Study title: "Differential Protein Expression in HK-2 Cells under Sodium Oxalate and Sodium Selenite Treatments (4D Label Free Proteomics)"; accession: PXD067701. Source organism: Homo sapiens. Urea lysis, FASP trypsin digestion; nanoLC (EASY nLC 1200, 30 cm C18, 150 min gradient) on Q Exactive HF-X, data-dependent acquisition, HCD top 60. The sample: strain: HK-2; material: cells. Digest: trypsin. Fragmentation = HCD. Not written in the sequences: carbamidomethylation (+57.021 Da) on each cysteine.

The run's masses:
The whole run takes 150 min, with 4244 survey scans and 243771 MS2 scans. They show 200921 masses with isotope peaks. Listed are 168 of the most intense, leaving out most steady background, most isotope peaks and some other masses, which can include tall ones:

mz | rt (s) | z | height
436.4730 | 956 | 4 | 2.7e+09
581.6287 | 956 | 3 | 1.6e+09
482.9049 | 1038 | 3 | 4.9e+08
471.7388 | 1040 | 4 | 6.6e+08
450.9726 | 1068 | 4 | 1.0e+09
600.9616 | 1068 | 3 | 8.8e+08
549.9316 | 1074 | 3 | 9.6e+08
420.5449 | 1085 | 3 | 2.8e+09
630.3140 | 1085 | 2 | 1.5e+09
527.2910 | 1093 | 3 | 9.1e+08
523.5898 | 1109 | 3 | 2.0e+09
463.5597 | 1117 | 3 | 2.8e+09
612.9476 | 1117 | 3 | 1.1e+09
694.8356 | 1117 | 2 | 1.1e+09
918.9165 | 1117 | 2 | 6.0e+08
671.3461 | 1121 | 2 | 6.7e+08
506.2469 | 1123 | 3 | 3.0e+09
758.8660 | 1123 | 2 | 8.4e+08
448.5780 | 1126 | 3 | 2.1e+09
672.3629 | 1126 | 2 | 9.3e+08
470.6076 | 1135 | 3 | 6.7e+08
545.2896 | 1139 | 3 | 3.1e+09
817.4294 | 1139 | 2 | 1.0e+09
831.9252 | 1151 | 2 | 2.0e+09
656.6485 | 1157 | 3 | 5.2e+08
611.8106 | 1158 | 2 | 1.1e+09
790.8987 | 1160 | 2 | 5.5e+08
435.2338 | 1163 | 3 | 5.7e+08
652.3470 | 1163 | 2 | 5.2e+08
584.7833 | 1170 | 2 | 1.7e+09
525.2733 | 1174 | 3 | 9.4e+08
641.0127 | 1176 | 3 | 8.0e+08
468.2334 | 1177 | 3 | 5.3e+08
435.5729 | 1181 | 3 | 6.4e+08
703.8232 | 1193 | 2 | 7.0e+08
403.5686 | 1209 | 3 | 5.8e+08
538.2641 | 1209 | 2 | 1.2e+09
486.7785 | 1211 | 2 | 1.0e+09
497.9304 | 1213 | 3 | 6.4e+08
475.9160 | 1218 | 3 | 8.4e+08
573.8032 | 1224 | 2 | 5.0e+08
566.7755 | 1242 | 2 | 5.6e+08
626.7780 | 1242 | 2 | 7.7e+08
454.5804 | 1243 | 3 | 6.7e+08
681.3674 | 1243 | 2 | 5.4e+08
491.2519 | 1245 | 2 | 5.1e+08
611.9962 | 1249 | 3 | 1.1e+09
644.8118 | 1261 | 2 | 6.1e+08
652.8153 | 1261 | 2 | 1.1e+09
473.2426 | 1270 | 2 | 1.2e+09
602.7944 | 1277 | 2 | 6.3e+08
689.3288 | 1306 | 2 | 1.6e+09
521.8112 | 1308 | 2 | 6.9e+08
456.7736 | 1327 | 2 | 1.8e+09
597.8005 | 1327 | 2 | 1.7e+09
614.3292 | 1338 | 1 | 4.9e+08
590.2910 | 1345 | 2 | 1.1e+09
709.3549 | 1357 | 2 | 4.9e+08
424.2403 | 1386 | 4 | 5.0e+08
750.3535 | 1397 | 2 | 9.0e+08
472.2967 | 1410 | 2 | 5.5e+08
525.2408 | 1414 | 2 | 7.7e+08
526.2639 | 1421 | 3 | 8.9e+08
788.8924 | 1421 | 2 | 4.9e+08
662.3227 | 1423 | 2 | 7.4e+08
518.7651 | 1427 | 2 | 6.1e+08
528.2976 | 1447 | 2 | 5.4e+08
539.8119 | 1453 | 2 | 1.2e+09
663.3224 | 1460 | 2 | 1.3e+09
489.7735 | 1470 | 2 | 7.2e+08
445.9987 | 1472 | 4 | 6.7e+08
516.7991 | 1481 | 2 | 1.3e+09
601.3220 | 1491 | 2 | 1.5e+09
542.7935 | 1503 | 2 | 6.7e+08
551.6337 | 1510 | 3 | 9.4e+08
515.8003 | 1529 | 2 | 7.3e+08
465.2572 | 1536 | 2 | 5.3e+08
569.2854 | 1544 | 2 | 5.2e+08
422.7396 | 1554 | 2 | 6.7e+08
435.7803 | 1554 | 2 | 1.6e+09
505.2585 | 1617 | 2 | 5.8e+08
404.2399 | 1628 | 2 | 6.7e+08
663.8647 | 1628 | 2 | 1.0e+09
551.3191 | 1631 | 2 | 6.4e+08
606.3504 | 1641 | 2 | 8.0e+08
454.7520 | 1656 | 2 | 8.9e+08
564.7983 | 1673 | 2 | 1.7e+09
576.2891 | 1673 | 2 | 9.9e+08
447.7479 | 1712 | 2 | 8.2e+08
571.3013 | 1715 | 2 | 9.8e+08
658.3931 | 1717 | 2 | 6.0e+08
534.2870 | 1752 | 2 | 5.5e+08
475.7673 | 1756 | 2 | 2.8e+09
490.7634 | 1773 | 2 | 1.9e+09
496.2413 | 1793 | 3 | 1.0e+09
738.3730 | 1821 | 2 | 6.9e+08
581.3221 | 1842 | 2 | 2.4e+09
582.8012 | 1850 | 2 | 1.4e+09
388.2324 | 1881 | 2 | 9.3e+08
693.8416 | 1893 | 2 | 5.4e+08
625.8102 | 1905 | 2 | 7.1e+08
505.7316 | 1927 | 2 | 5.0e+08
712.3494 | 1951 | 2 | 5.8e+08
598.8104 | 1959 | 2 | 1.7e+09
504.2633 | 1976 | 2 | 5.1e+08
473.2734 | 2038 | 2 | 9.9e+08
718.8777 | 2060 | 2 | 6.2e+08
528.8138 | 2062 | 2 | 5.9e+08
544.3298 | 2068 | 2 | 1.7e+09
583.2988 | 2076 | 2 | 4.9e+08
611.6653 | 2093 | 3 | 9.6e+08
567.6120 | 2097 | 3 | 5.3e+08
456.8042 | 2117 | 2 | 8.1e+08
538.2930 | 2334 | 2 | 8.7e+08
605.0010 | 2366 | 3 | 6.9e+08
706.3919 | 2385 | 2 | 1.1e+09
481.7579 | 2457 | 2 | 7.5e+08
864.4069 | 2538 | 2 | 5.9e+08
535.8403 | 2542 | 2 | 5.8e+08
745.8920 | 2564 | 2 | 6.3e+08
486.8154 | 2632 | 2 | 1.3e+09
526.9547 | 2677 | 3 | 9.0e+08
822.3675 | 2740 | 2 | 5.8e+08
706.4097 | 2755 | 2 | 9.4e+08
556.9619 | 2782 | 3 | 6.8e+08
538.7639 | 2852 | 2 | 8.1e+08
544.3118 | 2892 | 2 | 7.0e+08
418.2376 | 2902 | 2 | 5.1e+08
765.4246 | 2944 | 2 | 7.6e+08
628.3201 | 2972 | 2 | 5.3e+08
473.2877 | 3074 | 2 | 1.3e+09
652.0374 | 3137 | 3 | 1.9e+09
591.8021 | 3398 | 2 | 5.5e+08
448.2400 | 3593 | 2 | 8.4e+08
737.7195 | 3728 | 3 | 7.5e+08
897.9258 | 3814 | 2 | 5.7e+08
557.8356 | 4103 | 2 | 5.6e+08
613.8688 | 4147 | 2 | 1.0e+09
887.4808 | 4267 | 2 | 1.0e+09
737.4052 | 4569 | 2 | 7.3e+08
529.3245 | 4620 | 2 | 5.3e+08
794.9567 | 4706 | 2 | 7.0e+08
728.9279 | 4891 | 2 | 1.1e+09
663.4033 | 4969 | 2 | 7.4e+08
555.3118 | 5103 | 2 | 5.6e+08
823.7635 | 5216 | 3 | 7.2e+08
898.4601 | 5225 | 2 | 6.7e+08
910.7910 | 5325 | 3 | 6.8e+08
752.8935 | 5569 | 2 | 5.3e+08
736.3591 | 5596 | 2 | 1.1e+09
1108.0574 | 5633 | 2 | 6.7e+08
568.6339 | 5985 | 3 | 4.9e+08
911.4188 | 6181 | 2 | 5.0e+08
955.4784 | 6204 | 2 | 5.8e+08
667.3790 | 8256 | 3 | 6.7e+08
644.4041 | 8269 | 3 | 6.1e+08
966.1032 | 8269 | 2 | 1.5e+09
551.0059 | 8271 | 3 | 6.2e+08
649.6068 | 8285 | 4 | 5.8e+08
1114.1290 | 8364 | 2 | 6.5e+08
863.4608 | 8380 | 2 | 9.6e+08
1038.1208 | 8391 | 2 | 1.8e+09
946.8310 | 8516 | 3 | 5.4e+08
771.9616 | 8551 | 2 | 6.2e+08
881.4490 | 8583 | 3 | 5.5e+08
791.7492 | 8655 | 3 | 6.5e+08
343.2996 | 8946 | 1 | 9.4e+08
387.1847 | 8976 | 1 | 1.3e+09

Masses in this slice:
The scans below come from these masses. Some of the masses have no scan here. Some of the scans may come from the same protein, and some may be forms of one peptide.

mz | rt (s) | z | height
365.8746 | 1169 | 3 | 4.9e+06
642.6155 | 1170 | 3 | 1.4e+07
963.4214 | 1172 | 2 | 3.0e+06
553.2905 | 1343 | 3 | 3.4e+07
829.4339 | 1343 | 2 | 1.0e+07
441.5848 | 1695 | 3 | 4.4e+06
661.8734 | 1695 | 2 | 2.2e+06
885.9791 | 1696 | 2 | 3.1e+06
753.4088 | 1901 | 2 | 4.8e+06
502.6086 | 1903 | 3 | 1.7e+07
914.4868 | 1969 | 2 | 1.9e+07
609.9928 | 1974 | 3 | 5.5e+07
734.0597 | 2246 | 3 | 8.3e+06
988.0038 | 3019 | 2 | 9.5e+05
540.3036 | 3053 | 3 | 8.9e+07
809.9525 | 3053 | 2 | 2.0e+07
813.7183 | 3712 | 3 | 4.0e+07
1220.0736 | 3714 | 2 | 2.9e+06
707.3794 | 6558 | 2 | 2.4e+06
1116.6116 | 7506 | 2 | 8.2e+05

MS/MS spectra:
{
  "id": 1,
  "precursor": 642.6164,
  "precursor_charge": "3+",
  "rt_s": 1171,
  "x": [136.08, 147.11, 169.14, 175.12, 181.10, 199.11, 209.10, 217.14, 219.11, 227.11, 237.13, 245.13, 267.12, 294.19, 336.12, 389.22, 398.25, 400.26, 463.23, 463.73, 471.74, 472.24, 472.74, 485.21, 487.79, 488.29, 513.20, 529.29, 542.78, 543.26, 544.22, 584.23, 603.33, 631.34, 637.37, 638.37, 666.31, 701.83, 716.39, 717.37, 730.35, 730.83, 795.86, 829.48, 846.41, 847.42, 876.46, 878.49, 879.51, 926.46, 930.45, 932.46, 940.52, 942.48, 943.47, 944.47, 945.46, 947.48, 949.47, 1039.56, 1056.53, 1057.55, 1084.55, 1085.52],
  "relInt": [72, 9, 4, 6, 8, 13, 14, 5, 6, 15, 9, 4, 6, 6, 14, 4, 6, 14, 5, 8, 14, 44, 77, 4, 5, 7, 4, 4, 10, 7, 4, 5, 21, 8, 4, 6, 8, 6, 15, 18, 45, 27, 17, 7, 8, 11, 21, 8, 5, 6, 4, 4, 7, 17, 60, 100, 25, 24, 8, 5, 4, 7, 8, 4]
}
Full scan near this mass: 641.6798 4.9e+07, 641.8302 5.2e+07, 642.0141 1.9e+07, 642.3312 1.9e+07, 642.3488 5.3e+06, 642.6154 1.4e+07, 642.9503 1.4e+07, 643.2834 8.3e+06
First choice: GDYMGASCHACIGGTNVR (strong, 90%)
From: Eukaryotic initiation factor 4A-I (EIF4A1, P60842)
Annotated peaks: 136.08 = imm Y; 175.12 = y1; 336.12 = b3; 542.78 = y10 2+; 603.33 = y6; 666.31 = y12 2+; 701.83 = y13 2+; 730.35 = y14 2+; 795.86 = y15 2+; 876.46 = y8; 930.45 = y9-NH3; 947.48 = y9; 1084.55 = y10

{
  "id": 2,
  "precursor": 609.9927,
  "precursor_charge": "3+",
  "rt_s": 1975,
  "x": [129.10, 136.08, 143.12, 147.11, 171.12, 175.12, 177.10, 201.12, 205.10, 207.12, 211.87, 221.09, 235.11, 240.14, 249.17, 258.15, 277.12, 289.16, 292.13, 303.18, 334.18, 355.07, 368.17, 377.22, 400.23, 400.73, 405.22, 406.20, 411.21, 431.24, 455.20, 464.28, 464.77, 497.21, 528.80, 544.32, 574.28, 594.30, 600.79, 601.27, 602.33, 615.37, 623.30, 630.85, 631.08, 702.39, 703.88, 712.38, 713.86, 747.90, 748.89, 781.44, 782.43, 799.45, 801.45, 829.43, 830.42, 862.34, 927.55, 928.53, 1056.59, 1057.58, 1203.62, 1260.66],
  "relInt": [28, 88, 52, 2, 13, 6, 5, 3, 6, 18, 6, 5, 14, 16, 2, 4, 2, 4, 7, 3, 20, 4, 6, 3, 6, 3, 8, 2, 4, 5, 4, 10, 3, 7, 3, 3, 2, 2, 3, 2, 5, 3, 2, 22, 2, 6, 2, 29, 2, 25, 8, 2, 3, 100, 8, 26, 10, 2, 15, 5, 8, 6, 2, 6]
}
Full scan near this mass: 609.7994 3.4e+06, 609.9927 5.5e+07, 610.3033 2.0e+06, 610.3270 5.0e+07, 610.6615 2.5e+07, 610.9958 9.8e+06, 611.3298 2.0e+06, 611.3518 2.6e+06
First choice: GIYAYGFEKPSAIQQR (very strong, 99%)
From: Eukaryotic initiation factor 4A-I (EIF4A1, P60842) (or a close relative)
Annotated peaks: 136.08 = imm Y; 143.12 = a2; 171.12 = b2; 175.12 = y1; 177.10 = int. GF-CO; 205.10 = int. GF; 207.12 = int. YA-CO; 221.09 = int. YG; 235.11 = int. YA; 240.14 = int. EK-H2O; 258.15 = int. EK; 277.12 = int. FE; 292.13 = int. AYG; 303.18 = y2; 334.18 = b3; 368.17 = int. YGF; 400.23 = y7 2+; 405.22 = b4; 431.24 = y3; 455.20 = int. YAYG; 464.28 = y8 2+; 497.21 = int. YGFE; 528.80 = y9 2+; 544.32 = y4; 602.33 = y10 2+; 615.37 = y5; 630.85 = y11 2+; 702.39 = y6; 712.38 = y12 2+; 747.90 = y13 2+; 781.44 = y7-H2O; 782.43 = y7-NH3; 799.45 = y7; 829.43 = y14 2+; 927.55 = y8; 1056.59 = y9; 1260.66 = y11

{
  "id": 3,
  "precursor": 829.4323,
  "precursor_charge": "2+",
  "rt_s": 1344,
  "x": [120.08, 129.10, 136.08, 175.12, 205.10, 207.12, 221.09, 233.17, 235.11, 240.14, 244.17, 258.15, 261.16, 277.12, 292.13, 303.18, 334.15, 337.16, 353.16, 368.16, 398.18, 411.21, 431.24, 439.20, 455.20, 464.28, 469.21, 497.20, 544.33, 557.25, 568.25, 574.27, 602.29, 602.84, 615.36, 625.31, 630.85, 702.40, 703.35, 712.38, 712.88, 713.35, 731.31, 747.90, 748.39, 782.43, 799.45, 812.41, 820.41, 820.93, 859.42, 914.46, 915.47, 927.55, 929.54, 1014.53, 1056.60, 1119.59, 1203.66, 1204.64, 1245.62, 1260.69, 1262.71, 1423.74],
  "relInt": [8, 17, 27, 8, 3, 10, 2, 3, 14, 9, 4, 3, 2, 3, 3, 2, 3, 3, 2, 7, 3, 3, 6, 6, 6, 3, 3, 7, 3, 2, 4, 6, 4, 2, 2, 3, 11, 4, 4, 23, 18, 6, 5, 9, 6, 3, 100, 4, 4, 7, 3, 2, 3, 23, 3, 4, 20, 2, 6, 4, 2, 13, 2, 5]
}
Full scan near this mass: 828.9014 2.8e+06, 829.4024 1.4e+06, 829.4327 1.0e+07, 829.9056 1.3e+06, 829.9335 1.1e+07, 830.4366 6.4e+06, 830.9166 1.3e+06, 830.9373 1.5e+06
Relative to scan 2, the neutral mass is about 170.11 Da lighter. Recurring here: that scan's y7, y8, y8 2+, y9, y11, y11 2+, y12 2+ and y13 2+. Shifted by that mass: scan 2's b4 to 235.11 (b2 here).
First choice: YAYGFEKPSAIQQR (very strong, 99%)
From: Eukaryotic initiation factor 4A-I (EIF4A1, P60842) (or a close relative)
Annotated peaks: 120.08 = imm F; 136.08 = imm Y; 175.12 = y1; 205.10 = int. GF; 207.12 = a2; 221.09 = int. YG; 235.11 = b2; 240.14 = int. EK-H2O; 258.15 = int. EK; 277.12 = int. FE; 292.13 = int. AYG; 303.18 = y2; 334.15 = int. GFE; 368.16 = int. YGF; 398.18 = b3; 431.24 = y3; 439.20 = int. AYGF; 455.20 = b4; 464.28 = y8 2+; 544.33 = y4; 615.36 = y5; 630.85 = y11 2+; 702.40 = y6; 712.38 = y12 2+; 731.31 = b6; 747.90 = y13 2+; 782.43 = y7-NH3; 799.45 = y7; 820.93 = p-NH3 2+; 859.42 = b7; 927.55 = y8; 1056.60 = y9; 1203.66 = y10; 1260.69 = y11; 1423.74 = y12

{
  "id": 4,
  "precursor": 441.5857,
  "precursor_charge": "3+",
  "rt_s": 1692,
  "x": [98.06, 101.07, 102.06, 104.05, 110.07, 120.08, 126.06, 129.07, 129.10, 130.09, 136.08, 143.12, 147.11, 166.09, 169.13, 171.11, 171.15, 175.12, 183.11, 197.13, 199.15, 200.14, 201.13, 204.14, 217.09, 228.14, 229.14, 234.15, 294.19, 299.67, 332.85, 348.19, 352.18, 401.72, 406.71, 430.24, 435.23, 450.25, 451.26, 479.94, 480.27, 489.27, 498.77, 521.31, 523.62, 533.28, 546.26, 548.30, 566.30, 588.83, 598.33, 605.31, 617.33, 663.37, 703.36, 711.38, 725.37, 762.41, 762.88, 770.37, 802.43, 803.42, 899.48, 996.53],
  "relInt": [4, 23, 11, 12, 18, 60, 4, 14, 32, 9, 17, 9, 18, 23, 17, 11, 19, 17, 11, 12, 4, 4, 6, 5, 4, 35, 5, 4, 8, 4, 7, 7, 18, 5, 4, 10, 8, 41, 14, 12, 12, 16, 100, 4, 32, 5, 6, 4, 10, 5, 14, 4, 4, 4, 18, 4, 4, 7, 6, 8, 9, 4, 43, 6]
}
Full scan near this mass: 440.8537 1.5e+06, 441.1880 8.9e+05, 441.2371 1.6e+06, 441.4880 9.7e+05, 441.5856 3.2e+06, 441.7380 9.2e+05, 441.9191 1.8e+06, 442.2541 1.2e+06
First choice: GAVVPPVHDIYR (very strong, 99%)
From: Cleavage stimulation factor subunit 3 (CSTF3, Q12996)
Annotated peaks: 101.07 = a2; 110.07 = imm H; 129.07 = b2; 136.08 = imm Y; 143.12 = int. AV-CO; 169.13 = int. VP-CO; 171.11 = int. AV; 171.15 = int. VV-CO; 175.12 = y1; 197.13 = int. VP; 199.15 = int. VV; 200.14 = a3; 228.14 = b3; 294.19 = int. VPP; 352.18 = y5 2+; 401.72 = y6 2+; 450.25 = y7 2+; 451.26 = y3; 498.77 = y8 2+; 521.31 = b6; 548.30 = y9 2+; 566.30 = y4; 588.83 = y10-H2O 2+; 703.36 = y5; 725.37 = int. PVHDIY; 802.43 = y6; 899.48 = y7; 996.53 = y8

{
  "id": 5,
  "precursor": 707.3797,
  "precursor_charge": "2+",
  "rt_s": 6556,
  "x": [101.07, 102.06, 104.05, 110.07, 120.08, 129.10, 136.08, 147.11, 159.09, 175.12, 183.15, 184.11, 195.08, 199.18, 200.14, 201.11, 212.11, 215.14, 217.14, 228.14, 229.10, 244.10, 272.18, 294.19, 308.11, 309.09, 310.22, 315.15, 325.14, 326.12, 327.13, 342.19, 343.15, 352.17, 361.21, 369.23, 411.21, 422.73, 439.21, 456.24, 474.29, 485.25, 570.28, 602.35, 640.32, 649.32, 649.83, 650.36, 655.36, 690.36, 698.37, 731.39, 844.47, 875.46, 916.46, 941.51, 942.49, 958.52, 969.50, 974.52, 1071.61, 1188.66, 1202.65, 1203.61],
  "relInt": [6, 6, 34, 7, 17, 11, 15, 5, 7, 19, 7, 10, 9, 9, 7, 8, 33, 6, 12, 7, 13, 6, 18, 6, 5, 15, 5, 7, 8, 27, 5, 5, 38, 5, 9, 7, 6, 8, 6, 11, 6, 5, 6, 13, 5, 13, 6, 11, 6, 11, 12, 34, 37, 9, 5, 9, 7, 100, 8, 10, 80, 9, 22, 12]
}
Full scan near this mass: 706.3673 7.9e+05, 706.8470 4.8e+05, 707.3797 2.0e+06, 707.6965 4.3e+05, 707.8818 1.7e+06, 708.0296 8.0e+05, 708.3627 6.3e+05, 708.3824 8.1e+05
First choice: NPMINIEQLWR (very strong, 99%)
From: Cleavage stimulation factor subunit 3 (CSTF3, Q12996)
Annotated peaks: 101.07 = imm Q; 102.06 = imm E; 104.05 = imm M; 159.09 = imm W; 175.12 = y1; 184.11 = a2; 195.08 = b2-NH3; 200.14 = int. IN-CO; 212.11 = b2; 228.14 = int. IN; 229.10 = int. PM; 315.15 = a3; 325.14 = b3-H2O; 326.12 = b3-NH3; 343.15 = b3; 361.21 = y2; 422.73 = y6 2+; 439.21 = b4-NH3; 456.24 = b4; 474.29 = y3; 570.28 = b5; 602.35 = y4; 650.36 = y10 2+; 698.37 = p-H2O 2+; 731.39 = y5; 844.47 = y6; 941.51 = y7-NH3; 958.52 = y7; 1071.61 = y8; 1202.65 = y9

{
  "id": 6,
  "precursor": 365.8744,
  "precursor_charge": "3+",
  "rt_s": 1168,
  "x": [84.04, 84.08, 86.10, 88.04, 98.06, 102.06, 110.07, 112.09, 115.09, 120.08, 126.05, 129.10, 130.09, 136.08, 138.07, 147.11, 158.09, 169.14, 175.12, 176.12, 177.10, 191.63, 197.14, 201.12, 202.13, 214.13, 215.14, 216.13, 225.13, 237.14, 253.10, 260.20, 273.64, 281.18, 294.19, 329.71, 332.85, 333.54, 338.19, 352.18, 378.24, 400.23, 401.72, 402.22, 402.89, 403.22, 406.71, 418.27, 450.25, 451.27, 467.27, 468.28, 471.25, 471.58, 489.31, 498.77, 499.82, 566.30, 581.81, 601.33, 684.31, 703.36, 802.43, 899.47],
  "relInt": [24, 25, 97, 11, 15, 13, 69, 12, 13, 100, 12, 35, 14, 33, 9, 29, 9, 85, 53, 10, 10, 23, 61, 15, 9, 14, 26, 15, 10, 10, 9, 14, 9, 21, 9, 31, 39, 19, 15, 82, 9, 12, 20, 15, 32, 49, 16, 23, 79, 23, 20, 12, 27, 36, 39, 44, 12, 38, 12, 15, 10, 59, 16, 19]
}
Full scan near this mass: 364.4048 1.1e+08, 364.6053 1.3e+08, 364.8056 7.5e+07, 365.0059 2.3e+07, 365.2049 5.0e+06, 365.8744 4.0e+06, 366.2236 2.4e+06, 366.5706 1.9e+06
Relative to scan 4, this peptide measures about 227.13 Da lighter. The peaks in common include that scan's y3, y4, y5, y5 2+, y6, y6 2+, y7 2+ and y8 2+.
First choice: VPPVHDIYR (very strong, 99%)
From: Cleavage stimulation factor subunit 3 (CSTF3, Q12996)
Annotated peaks: 86.10 = imm L/I; 88.04 = imm D; 110.07 = imm H; 112.09 = imm R-NH3; 136.08 = imm Y; 158.09 = y1-NH3; 169.14 = a2; 175.12 = y1; 176.12 = y1 isotope; 237.14 = int. VH; 253.10 = int. HD; 294.19 = b3; 332.85 = y8 3+; 338.19 = y2; 352.18 = y5 2+; 401.72 = y6 2+; 450.25 = y7 2+; 451.27 = y3; 498.77 = y8 2+; 566.30 = y4; 703.36 = y5; 802.43 = y6

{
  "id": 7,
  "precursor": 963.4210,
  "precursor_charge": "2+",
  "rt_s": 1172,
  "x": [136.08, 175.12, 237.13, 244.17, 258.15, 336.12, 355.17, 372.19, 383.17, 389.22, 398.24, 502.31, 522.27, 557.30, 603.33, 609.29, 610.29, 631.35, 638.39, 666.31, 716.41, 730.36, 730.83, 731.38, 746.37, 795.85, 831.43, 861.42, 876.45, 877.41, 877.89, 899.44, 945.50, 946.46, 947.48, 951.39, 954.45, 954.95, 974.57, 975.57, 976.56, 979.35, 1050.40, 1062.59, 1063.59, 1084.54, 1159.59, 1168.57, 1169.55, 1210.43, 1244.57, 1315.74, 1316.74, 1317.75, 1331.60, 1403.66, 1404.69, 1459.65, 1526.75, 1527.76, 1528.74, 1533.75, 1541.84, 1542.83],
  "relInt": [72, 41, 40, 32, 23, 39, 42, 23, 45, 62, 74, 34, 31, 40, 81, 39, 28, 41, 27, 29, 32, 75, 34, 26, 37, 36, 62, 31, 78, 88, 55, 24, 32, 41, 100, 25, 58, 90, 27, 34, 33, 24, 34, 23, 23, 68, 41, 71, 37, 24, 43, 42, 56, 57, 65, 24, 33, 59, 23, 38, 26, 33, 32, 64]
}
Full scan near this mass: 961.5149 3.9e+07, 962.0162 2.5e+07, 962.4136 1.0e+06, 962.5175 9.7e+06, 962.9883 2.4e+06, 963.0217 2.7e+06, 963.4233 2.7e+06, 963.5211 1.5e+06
Same neutral mass as scan 1, in a different charge state and at about the same time. Shared peaks include that scan's b3, y1, y6, y8, y9, y10, y12 2+ and y15 2+.
First choice: GDYMGASCHACIGGTNVR (very strong, 99%)
From: Eukaryotic initiation factor 4A-I (EIF4A1, P60842)
Annotated peaks: 136.08 = imm Y; 175.12 = y1; 336.12 = b3; 372.19 = int. GTNV; 603.33 = y6; 666.31 = y12 2+; 716.41 = y7; 795.85 = y15 2+; 876.45 = y8; 877.41 = y16 2+; 947.48 = y9; 979.35 = b9; 1050.40 = b10; 1084.54 = y10; 1210.43 = b11; 1244.57 = y11; 1331.60 = y12; 1459.65 = y14

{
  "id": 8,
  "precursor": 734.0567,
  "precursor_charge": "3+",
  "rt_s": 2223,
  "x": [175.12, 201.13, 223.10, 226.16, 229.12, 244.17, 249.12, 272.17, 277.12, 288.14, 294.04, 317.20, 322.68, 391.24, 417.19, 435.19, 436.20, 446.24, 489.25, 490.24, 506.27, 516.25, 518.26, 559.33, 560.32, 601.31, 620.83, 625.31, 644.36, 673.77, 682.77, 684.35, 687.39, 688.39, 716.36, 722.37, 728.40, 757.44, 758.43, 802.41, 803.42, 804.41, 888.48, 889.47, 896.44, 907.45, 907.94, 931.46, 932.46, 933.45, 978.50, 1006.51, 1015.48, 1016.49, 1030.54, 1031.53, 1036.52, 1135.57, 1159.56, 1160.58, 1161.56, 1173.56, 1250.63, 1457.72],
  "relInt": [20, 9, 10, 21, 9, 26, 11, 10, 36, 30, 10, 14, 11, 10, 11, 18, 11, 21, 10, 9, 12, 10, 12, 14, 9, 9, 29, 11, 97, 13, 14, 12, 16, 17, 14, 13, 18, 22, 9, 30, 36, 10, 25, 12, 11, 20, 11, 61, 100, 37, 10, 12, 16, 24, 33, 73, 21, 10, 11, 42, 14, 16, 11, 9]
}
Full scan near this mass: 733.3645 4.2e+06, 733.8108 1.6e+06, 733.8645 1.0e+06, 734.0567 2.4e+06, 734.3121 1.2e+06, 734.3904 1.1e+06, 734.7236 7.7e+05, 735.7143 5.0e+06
First choice: KPEYPKPDTQQMIPFQPR (very strong, 99%)
From: Cleavage stimulation factor subunit 3 (CSTF3, Q12996)
Annotated peaks: 175.12 = y1; 226.16 = b2; 272.17 = y2; 322.68 = y5 2+; 518.26 = b4; 644.36 = y5; 722.37 = b12 2+; 757.44 = y6; 888.48 = y7; 1036.52 = y17 2+; 1457.72 = y12

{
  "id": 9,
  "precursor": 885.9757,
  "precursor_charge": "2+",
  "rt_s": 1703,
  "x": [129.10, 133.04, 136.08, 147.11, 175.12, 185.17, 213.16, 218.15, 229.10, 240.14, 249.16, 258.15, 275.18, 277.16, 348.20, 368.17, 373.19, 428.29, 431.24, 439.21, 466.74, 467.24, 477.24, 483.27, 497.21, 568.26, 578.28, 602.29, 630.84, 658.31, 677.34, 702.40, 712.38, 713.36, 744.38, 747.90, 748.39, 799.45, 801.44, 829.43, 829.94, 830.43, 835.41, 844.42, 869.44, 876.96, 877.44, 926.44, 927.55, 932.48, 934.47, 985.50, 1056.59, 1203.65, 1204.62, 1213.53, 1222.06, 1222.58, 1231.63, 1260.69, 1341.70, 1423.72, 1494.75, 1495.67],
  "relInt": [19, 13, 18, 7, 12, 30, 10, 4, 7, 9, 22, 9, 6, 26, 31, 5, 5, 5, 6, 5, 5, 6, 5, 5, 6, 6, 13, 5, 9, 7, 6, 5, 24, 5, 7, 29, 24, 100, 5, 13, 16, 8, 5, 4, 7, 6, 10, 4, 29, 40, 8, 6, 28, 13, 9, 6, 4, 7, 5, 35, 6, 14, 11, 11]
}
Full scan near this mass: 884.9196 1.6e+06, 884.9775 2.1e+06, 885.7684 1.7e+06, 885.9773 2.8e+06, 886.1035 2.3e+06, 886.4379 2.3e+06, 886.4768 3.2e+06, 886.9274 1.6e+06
Compared with scan 2, the neutral mass is about 57.02 Da lighter. The peaks in common include that scan's y7, y8, y9, y11, y11 2+, y12 2+, y13 2+ and y14 2+. Shifted by that mass: that scan's b3 to 277.16 (b2 here), b4 to 348.20 (b3 here).
First choice: IYAYGFEKPSAIQQR (very strong, 99%)
From: Eukaryotic initiation factor 4A-I (EIF4A1, P60842) (or a close relative)
Annotated peaks: 136.08 = imm Y; 175.12 = y1; 240.14 = int. EK-H2O; 249.16 = a2; 258.15 = int. EK; 277.16 = b2; 348.20 = b3; 431.24 = y3; 497.21 = int. YGFE; 630.84 = y11 2+; 702.40 = y6; 712.38 = y12 2+; 747.90 = y13 2+; 799.45 = y7; 829.43 = y14 2+; 829.94 = y14 2+ isotope; 876.96 = p-H2O 2+; 877.44 = p-NH3 2+; 927.55 = y8; 1056.59 = y9; 1203.65 = y10; 1260.69 = y11; 1423.72 = y12; 1494.75 = y13

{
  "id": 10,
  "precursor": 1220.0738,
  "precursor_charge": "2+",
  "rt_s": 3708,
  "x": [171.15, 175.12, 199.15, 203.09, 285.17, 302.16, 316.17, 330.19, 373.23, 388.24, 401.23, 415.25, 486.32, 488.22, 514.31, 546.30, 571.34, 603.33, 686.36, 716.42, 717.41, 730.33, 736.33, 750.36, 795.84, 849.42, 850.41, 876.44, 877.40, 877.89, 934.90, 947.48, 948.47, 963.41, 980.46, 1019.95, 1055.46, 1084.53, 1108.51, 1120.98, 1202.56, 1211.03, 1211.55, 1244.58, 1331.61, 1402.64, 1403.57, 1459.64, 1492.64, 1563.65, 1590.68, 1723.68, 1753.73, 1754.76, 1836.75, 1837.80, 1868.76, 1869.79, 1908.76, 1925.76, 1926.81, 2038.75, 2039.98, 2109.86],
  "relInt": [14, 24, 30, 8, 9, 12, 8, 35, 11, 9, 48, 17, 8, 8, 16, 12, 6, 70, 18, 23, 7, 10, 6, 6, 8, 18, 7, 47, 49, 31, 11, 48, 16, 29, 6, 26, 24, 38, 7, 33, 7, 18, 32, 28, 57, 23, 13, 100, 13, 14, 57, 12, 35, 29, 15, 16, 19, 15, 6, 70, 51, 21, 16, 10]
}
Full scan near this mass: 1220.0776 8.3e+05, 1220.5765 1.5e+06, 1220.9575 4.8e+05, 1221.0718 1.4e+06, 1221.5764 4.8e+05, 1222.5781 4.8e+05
Compared with scan 7, the neutral mass is about 513.31 Da heavier. Recurring here: that scan's y7, y8, y9, y10, y11, y12, y14 and y15 2+. Shifted by that mass: scan 7's b3 to 849.42 (b8 here), b9 to 1492.64 (b14 here).
First choice: VVMALGDYMGASCHACIGGTNVR (very strong, 99%)
From: Eukaryotic initiation factor 4A-I (EIF4A1, P60842)
Annotated peaks: 171.15 = a2; 175.12 = y1; 199.15 = b2; 203.09 = int. MA; 302.16 = int. VMA; 330.19 = b3; 373.23 = a4; 401.23 = b4; 514.31 = b5; 546.30 = y5; 603.33 = y6; 686.36 = b7; 716.42 = y7; 730.33 = y14 2+; 795.84 = y15 2+; 849.42 = b8; 876.44 = y8; 934.90 = y17 2+; 947.48 = y9; 963.41 = y18 2+; 980.46 = b9; 1019.95 = y19 2+; 1055.46 = y20 2+; 1084.53 = y10; 1108.51 = b11; 1120.98 = y21 2+; 1211.03 = p-H2O 2+; 1211.55 = p-NH3 2+; 1244.58 = y11; 1331.61 = y12; 1402.64 = y13; 1459.64 = y14; 1492.64 = b14; 1563.65 = b15; 1590.68 = y15; 1723.68 = b16; 1753.73 = y16; 1868.76 = y17; 1908.76 = y18-NH3

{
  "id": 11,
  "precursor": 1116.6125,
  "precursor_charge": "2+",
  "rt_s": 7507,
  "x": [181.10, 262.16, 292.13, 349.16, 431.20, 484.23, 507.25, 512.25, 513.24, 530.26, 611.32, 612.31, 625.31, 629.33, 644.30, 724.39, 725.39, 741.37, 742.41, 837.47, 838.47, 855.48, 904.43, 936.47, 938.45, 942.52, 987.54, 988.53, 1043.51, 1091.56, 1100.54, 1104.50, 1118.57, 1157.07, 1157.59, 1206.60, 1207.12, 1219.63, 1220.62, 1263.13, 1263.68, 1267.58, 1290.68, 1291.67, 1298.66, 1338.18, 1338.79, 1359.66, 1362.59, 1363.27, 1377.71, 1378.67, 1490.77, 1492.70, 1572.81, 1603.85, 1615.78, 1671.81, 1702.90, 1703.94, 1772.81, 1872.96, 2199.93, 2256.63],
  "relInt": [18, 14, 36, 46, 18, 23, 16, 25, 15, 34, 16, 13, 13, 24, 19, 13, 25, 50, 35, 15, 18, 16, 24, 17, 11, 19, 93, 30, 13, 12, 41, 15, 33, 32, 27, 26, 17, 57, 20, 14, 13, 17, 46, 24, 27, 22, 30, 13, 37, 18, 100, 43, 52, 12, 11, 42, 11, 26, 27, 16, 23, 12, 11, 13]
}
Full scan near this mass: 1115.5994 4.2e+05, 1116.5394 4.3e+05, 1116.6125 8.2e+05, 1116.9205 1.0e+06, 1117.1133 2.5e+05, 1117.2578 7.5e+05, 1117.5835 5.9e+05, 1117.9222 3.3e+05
First choice: SNTQVVLLSATMPSDVLEVTK (strong, 90%)
From: Eukaryotic initiation factor 4A-I (EIF4A1, P60842)
Annotated peaks: 512.25 = b5-H2O; 530.26 = b5; 611.32 = b6-H2O; 612.31 = b6-NH3; 629.33 = b6; 724.39 = b7-H2O; 725.39 = b7-NH3; 742.41 = b7; 837.47 = b8-H2O; 838.47 = b8-NH3; 855.48 = b8; 942.52 = b9; 987.54 = y9; 1118.57 = y10; 1219.63 = y11; 1290.68 = y12; 1359.66 = y13-H2O; 1377.71 = y13; 1490.77 = y14; 1603.85 = y15; 1702.90 = y16

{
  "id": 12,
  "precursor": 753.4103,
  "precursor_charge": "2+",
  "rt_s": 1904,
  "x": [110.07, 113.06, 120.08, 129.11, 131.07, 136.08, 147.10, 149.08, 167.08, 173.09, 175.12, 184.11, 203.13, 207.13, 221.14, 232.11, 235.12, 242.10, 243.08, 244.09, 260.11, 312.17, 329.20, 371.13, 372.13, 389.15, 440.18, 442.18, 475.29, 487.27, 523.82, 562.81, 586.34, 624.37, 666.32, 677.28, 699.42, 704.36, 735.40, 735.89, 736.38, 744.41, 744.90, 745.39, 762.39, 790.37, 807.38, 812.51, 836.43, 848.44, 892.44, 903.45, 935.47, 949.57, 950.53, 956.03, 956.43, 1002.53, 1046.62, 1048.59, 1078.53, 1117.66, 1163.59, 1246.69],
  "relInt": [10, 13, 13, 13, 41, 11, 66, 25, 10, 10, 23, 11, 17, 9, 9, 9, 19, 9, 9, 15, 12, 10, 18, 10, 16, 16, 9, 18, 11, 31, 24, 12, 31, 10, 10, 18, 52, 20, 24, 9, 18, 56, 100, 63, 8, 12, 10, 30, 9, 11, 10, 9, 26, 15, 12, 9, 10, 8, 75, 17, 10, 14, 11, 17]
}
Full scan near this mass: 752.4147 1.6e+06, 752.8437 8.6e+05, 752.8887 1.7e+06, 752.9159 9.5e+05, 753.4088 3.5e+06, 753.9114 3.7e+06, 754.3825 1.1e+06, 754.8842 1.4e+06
First choice: QMEAPHIIVGTPGR (very strong, 99%)
From: Eukaryotic initiation factor 4A-I (EIF4A1, P60842)
Annotated peaks: 110.07 = imm H; 175.12 = y1; 207.13 = int. PH-CO; 232.11 = a2; 235.12 = int. PH; 242.10 = b2-H2O; 243.08 = b2-NH3; 260.11 = b2; 312.17 = y3-NH3; 329.20 = y3; 372.13 = b3-NH3; 389.15 = b3; 442.18 = b4-H2O; 475.29 = y9 2+; 487.27 = y5; 523.82 = y10 2+; 586.34 = y6; 677.28 = b6-NH3; 699.42 = y7; 744.41 = p-H2O 2+; 744.90 = p-NH3 2+; 790.37 = b7-NH3; 807.38 = b7; 812.51 = y8; 903.45 = b8-NH3; 949.57 = y9; 1002.53 = b9-NH3; 1046.62 = y10; 1117.66 = y11; 1246.69 = y12

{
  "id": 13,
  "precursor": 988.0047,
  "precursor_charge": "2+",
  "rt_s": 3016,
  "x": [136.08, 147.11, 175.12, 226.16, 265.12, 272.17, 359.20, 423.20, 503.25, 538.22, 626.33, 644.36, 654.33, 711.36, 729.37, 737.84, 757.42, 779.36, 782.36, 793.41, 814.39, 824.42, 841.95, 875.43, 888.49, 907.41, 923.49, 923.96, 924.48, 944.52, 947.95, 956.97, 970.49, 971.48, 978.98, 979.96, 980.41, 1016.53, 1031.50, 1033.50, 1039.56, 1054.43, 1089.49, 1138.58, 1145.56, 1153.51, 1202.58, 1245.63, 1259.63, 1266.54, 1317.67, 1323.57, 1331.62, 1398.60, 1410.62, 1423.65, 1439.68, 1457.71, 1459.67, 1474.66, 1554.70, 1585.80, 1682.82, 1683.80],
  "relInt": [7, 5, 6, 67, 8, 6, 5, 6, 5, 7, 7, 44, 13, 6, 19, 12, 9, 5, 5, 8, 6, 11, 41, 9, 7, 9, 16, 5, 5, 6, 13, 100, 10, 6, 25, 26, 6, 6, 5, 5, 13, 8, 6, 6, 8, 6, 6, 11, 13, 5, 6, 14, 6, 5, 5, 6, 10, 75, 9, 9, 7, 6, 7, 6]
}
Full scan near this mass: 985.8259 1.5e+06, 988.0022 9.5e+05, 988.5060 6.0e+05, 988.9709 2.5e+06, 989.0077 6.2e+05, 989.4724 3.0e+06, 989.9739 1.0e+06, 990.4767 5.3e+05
Against scan 8, the neutral mass is about 225.15 Da lighter. Recurring here: that scan's y1, y2, y5, y7 and y12.
First choice: EYPKPDTQQMIPFQPR (very strong, 99%)
From: Cleavage stimulation factor subunit 3 (CSTF3, Q12996)
Annotated peaks: 136.08 = imm Y; 175.12 = y1; 265.12 = a2; 272.17 = y2; 644.36 = y5; 729.37 = y12 2+; 757.42 = y6; 779.36 = b13-H2O 2+; 793.41 = y13 2+; 841.95 = y14 2+; 888.49 = y7; 923.49 = y15 2+; 978.98 = p-H2O 2+; 1016.53 = y8; 1245.63 = y10; 1331.62 = b11; 1439.68 = y12-H2O; 1457.71 = y12; 1585.80 = y13

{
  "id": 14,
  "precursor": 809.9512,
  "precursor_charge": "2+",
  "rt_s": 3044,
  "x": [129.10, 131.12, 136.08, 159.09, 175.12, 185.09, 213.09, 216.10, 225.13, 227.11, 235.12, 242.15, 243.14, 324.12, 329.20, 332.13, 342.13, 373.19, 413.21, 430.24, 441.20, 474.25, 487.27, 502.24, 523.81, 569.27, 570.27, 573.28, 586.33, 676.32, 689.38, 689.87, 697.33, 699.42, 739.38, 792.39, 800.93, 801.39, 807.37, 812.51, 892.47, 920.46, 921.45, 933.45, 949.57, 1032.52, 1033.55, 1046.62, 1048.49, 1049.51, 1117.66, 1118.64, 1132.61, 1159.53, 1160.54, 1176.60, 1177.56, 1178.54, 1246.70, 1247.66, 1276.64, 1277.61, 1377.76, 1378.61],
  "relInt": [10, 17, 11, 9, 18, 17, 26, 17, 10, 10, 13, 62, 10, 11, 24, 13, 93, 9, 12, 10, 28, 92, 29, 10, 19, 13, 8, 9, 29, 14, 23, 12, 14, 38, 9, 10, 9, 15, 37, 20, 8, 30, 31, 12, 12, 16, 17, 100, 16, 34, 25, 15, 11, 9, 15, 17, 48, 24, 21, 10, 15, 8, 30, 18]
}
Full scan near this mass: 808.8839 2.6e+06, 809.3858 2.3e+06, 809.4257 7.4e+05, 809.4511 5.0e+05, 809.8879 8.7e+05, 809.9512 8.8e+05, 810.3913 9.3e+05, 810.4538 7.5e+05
Relative to scan 12, the neutral mass is about 113.08 Da heavier. Recurring here: that scan's y6, y7, y8, y9, y10, y10 2+, y11 and y12. Moved by the same mass: scan 12's b2 to 373.19 (b3 here), b3 to 502.24 (b4 here), b7 to 920.46 (b8 here).
First choice: LQMEAPHIIVGTPGR (very strong, 99%)
From: Eukaryotic initiation factor 4A-I (EIF4A1, P60842)
Annotated peaks: 175.12 = y1; 225.13 = b2-NH3; 235.12 = int. PH; 242.15 = b2; 329.20 = y3; 332.13 = int. MEA; 373.19 = b3; 413.21 = y4-NH3; 430.24 = y4; 487.27 = y5; 502.24 = b4; 523.81 = y10 2+; 573.28 = b5; 586.33 = y6; 689.38 = y13 2+; 699.42 = y7; 812.51 = y8; 920.46 = b8; 949.57 = y9; 1033.55 = b9; 1046.62 = y10; 1117.66 = y11; 1246.70 = y12; 1377.76 = y13

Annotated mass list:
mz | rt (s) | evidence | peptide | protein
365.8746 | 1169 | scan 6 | VPPVHDIYR | CSTF3
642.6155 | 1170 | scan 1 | GDYMGASCHACIGGTNVR | EIF4A1
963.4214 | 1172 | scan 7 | GDYMGASCHACIGGTNVR | EIF4A1
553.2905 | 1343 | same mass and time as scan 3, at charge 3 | YAYGFEKPSAIQQR | EIF4A1 (or a close relative)
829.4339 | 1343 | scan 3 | YAYGFEKPSAIQQR | EIF4A1 (or a close relative)
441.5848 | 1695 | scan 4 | GAVVPPVHDIYR | CSTF3
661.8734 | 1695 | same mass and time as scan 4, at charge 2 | GAVVPPVHDIYR | CSTF3
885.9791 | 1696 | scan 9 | IYAYGFEKPSAIQQR | EIF4A1 (or a close relative)
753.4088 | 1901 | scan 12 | QMEAPHIIVGTPGR | EIF4A1
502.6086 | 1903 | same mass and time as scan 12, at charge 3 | QMEAPHIIVGTPGR | EIF4A1
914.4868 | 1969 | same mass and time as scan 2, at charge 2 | GIYAYGFEKPSAIQQR | EIF4A1 (or a close relative)
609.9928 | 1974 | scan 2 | GIYAYGFEKPSAIQQR | EIF4A1 (or a close relative)
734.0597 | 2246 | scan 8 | KPEYPKPDTQQMIPFQPR | CSTF3
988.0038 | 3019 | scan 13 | EYPKPDTQQMIPFQPR | CSTF3
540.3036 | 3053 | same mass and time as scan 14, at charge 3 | LQMEAPHIIVGTPGR | EIF4A1
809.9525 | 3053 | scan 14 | LQMEAPHIIVGTPGR | EIF4A1
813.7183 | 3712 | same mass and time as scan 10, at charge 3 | VVMALGDYMGASCHACIGGTNVR | EIF4A1
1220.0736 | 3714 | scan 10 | VVMALGDYMGASCHACIGGTNVR | EIF4A1
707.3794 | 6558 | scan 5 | NPMINIEQLWR | CSTF3
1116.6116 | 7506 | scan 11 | SNTQVVLLSATMPSDVLEVTK | EIF4A1

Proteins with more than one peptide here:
- Scans 1, 2, 3, 7, 9, 10, 11, 12 and 14: 8 peptides of Eukaryotic initiation factor 4A-I (EIF4A1, P60842). These scans cover residues 46-61, 119-141, 147-161 and 205-225 of its 406 residues. 3 of the peptides could also come from a close relative.
- Scans 4, 5, 6, 8 and 13: 5 peptides of Cleavage stimulation factor subunit 3 (CSTF3, Q12996). These scans cover residues 178-188, 578-595 and 698-709 of its 717 residues.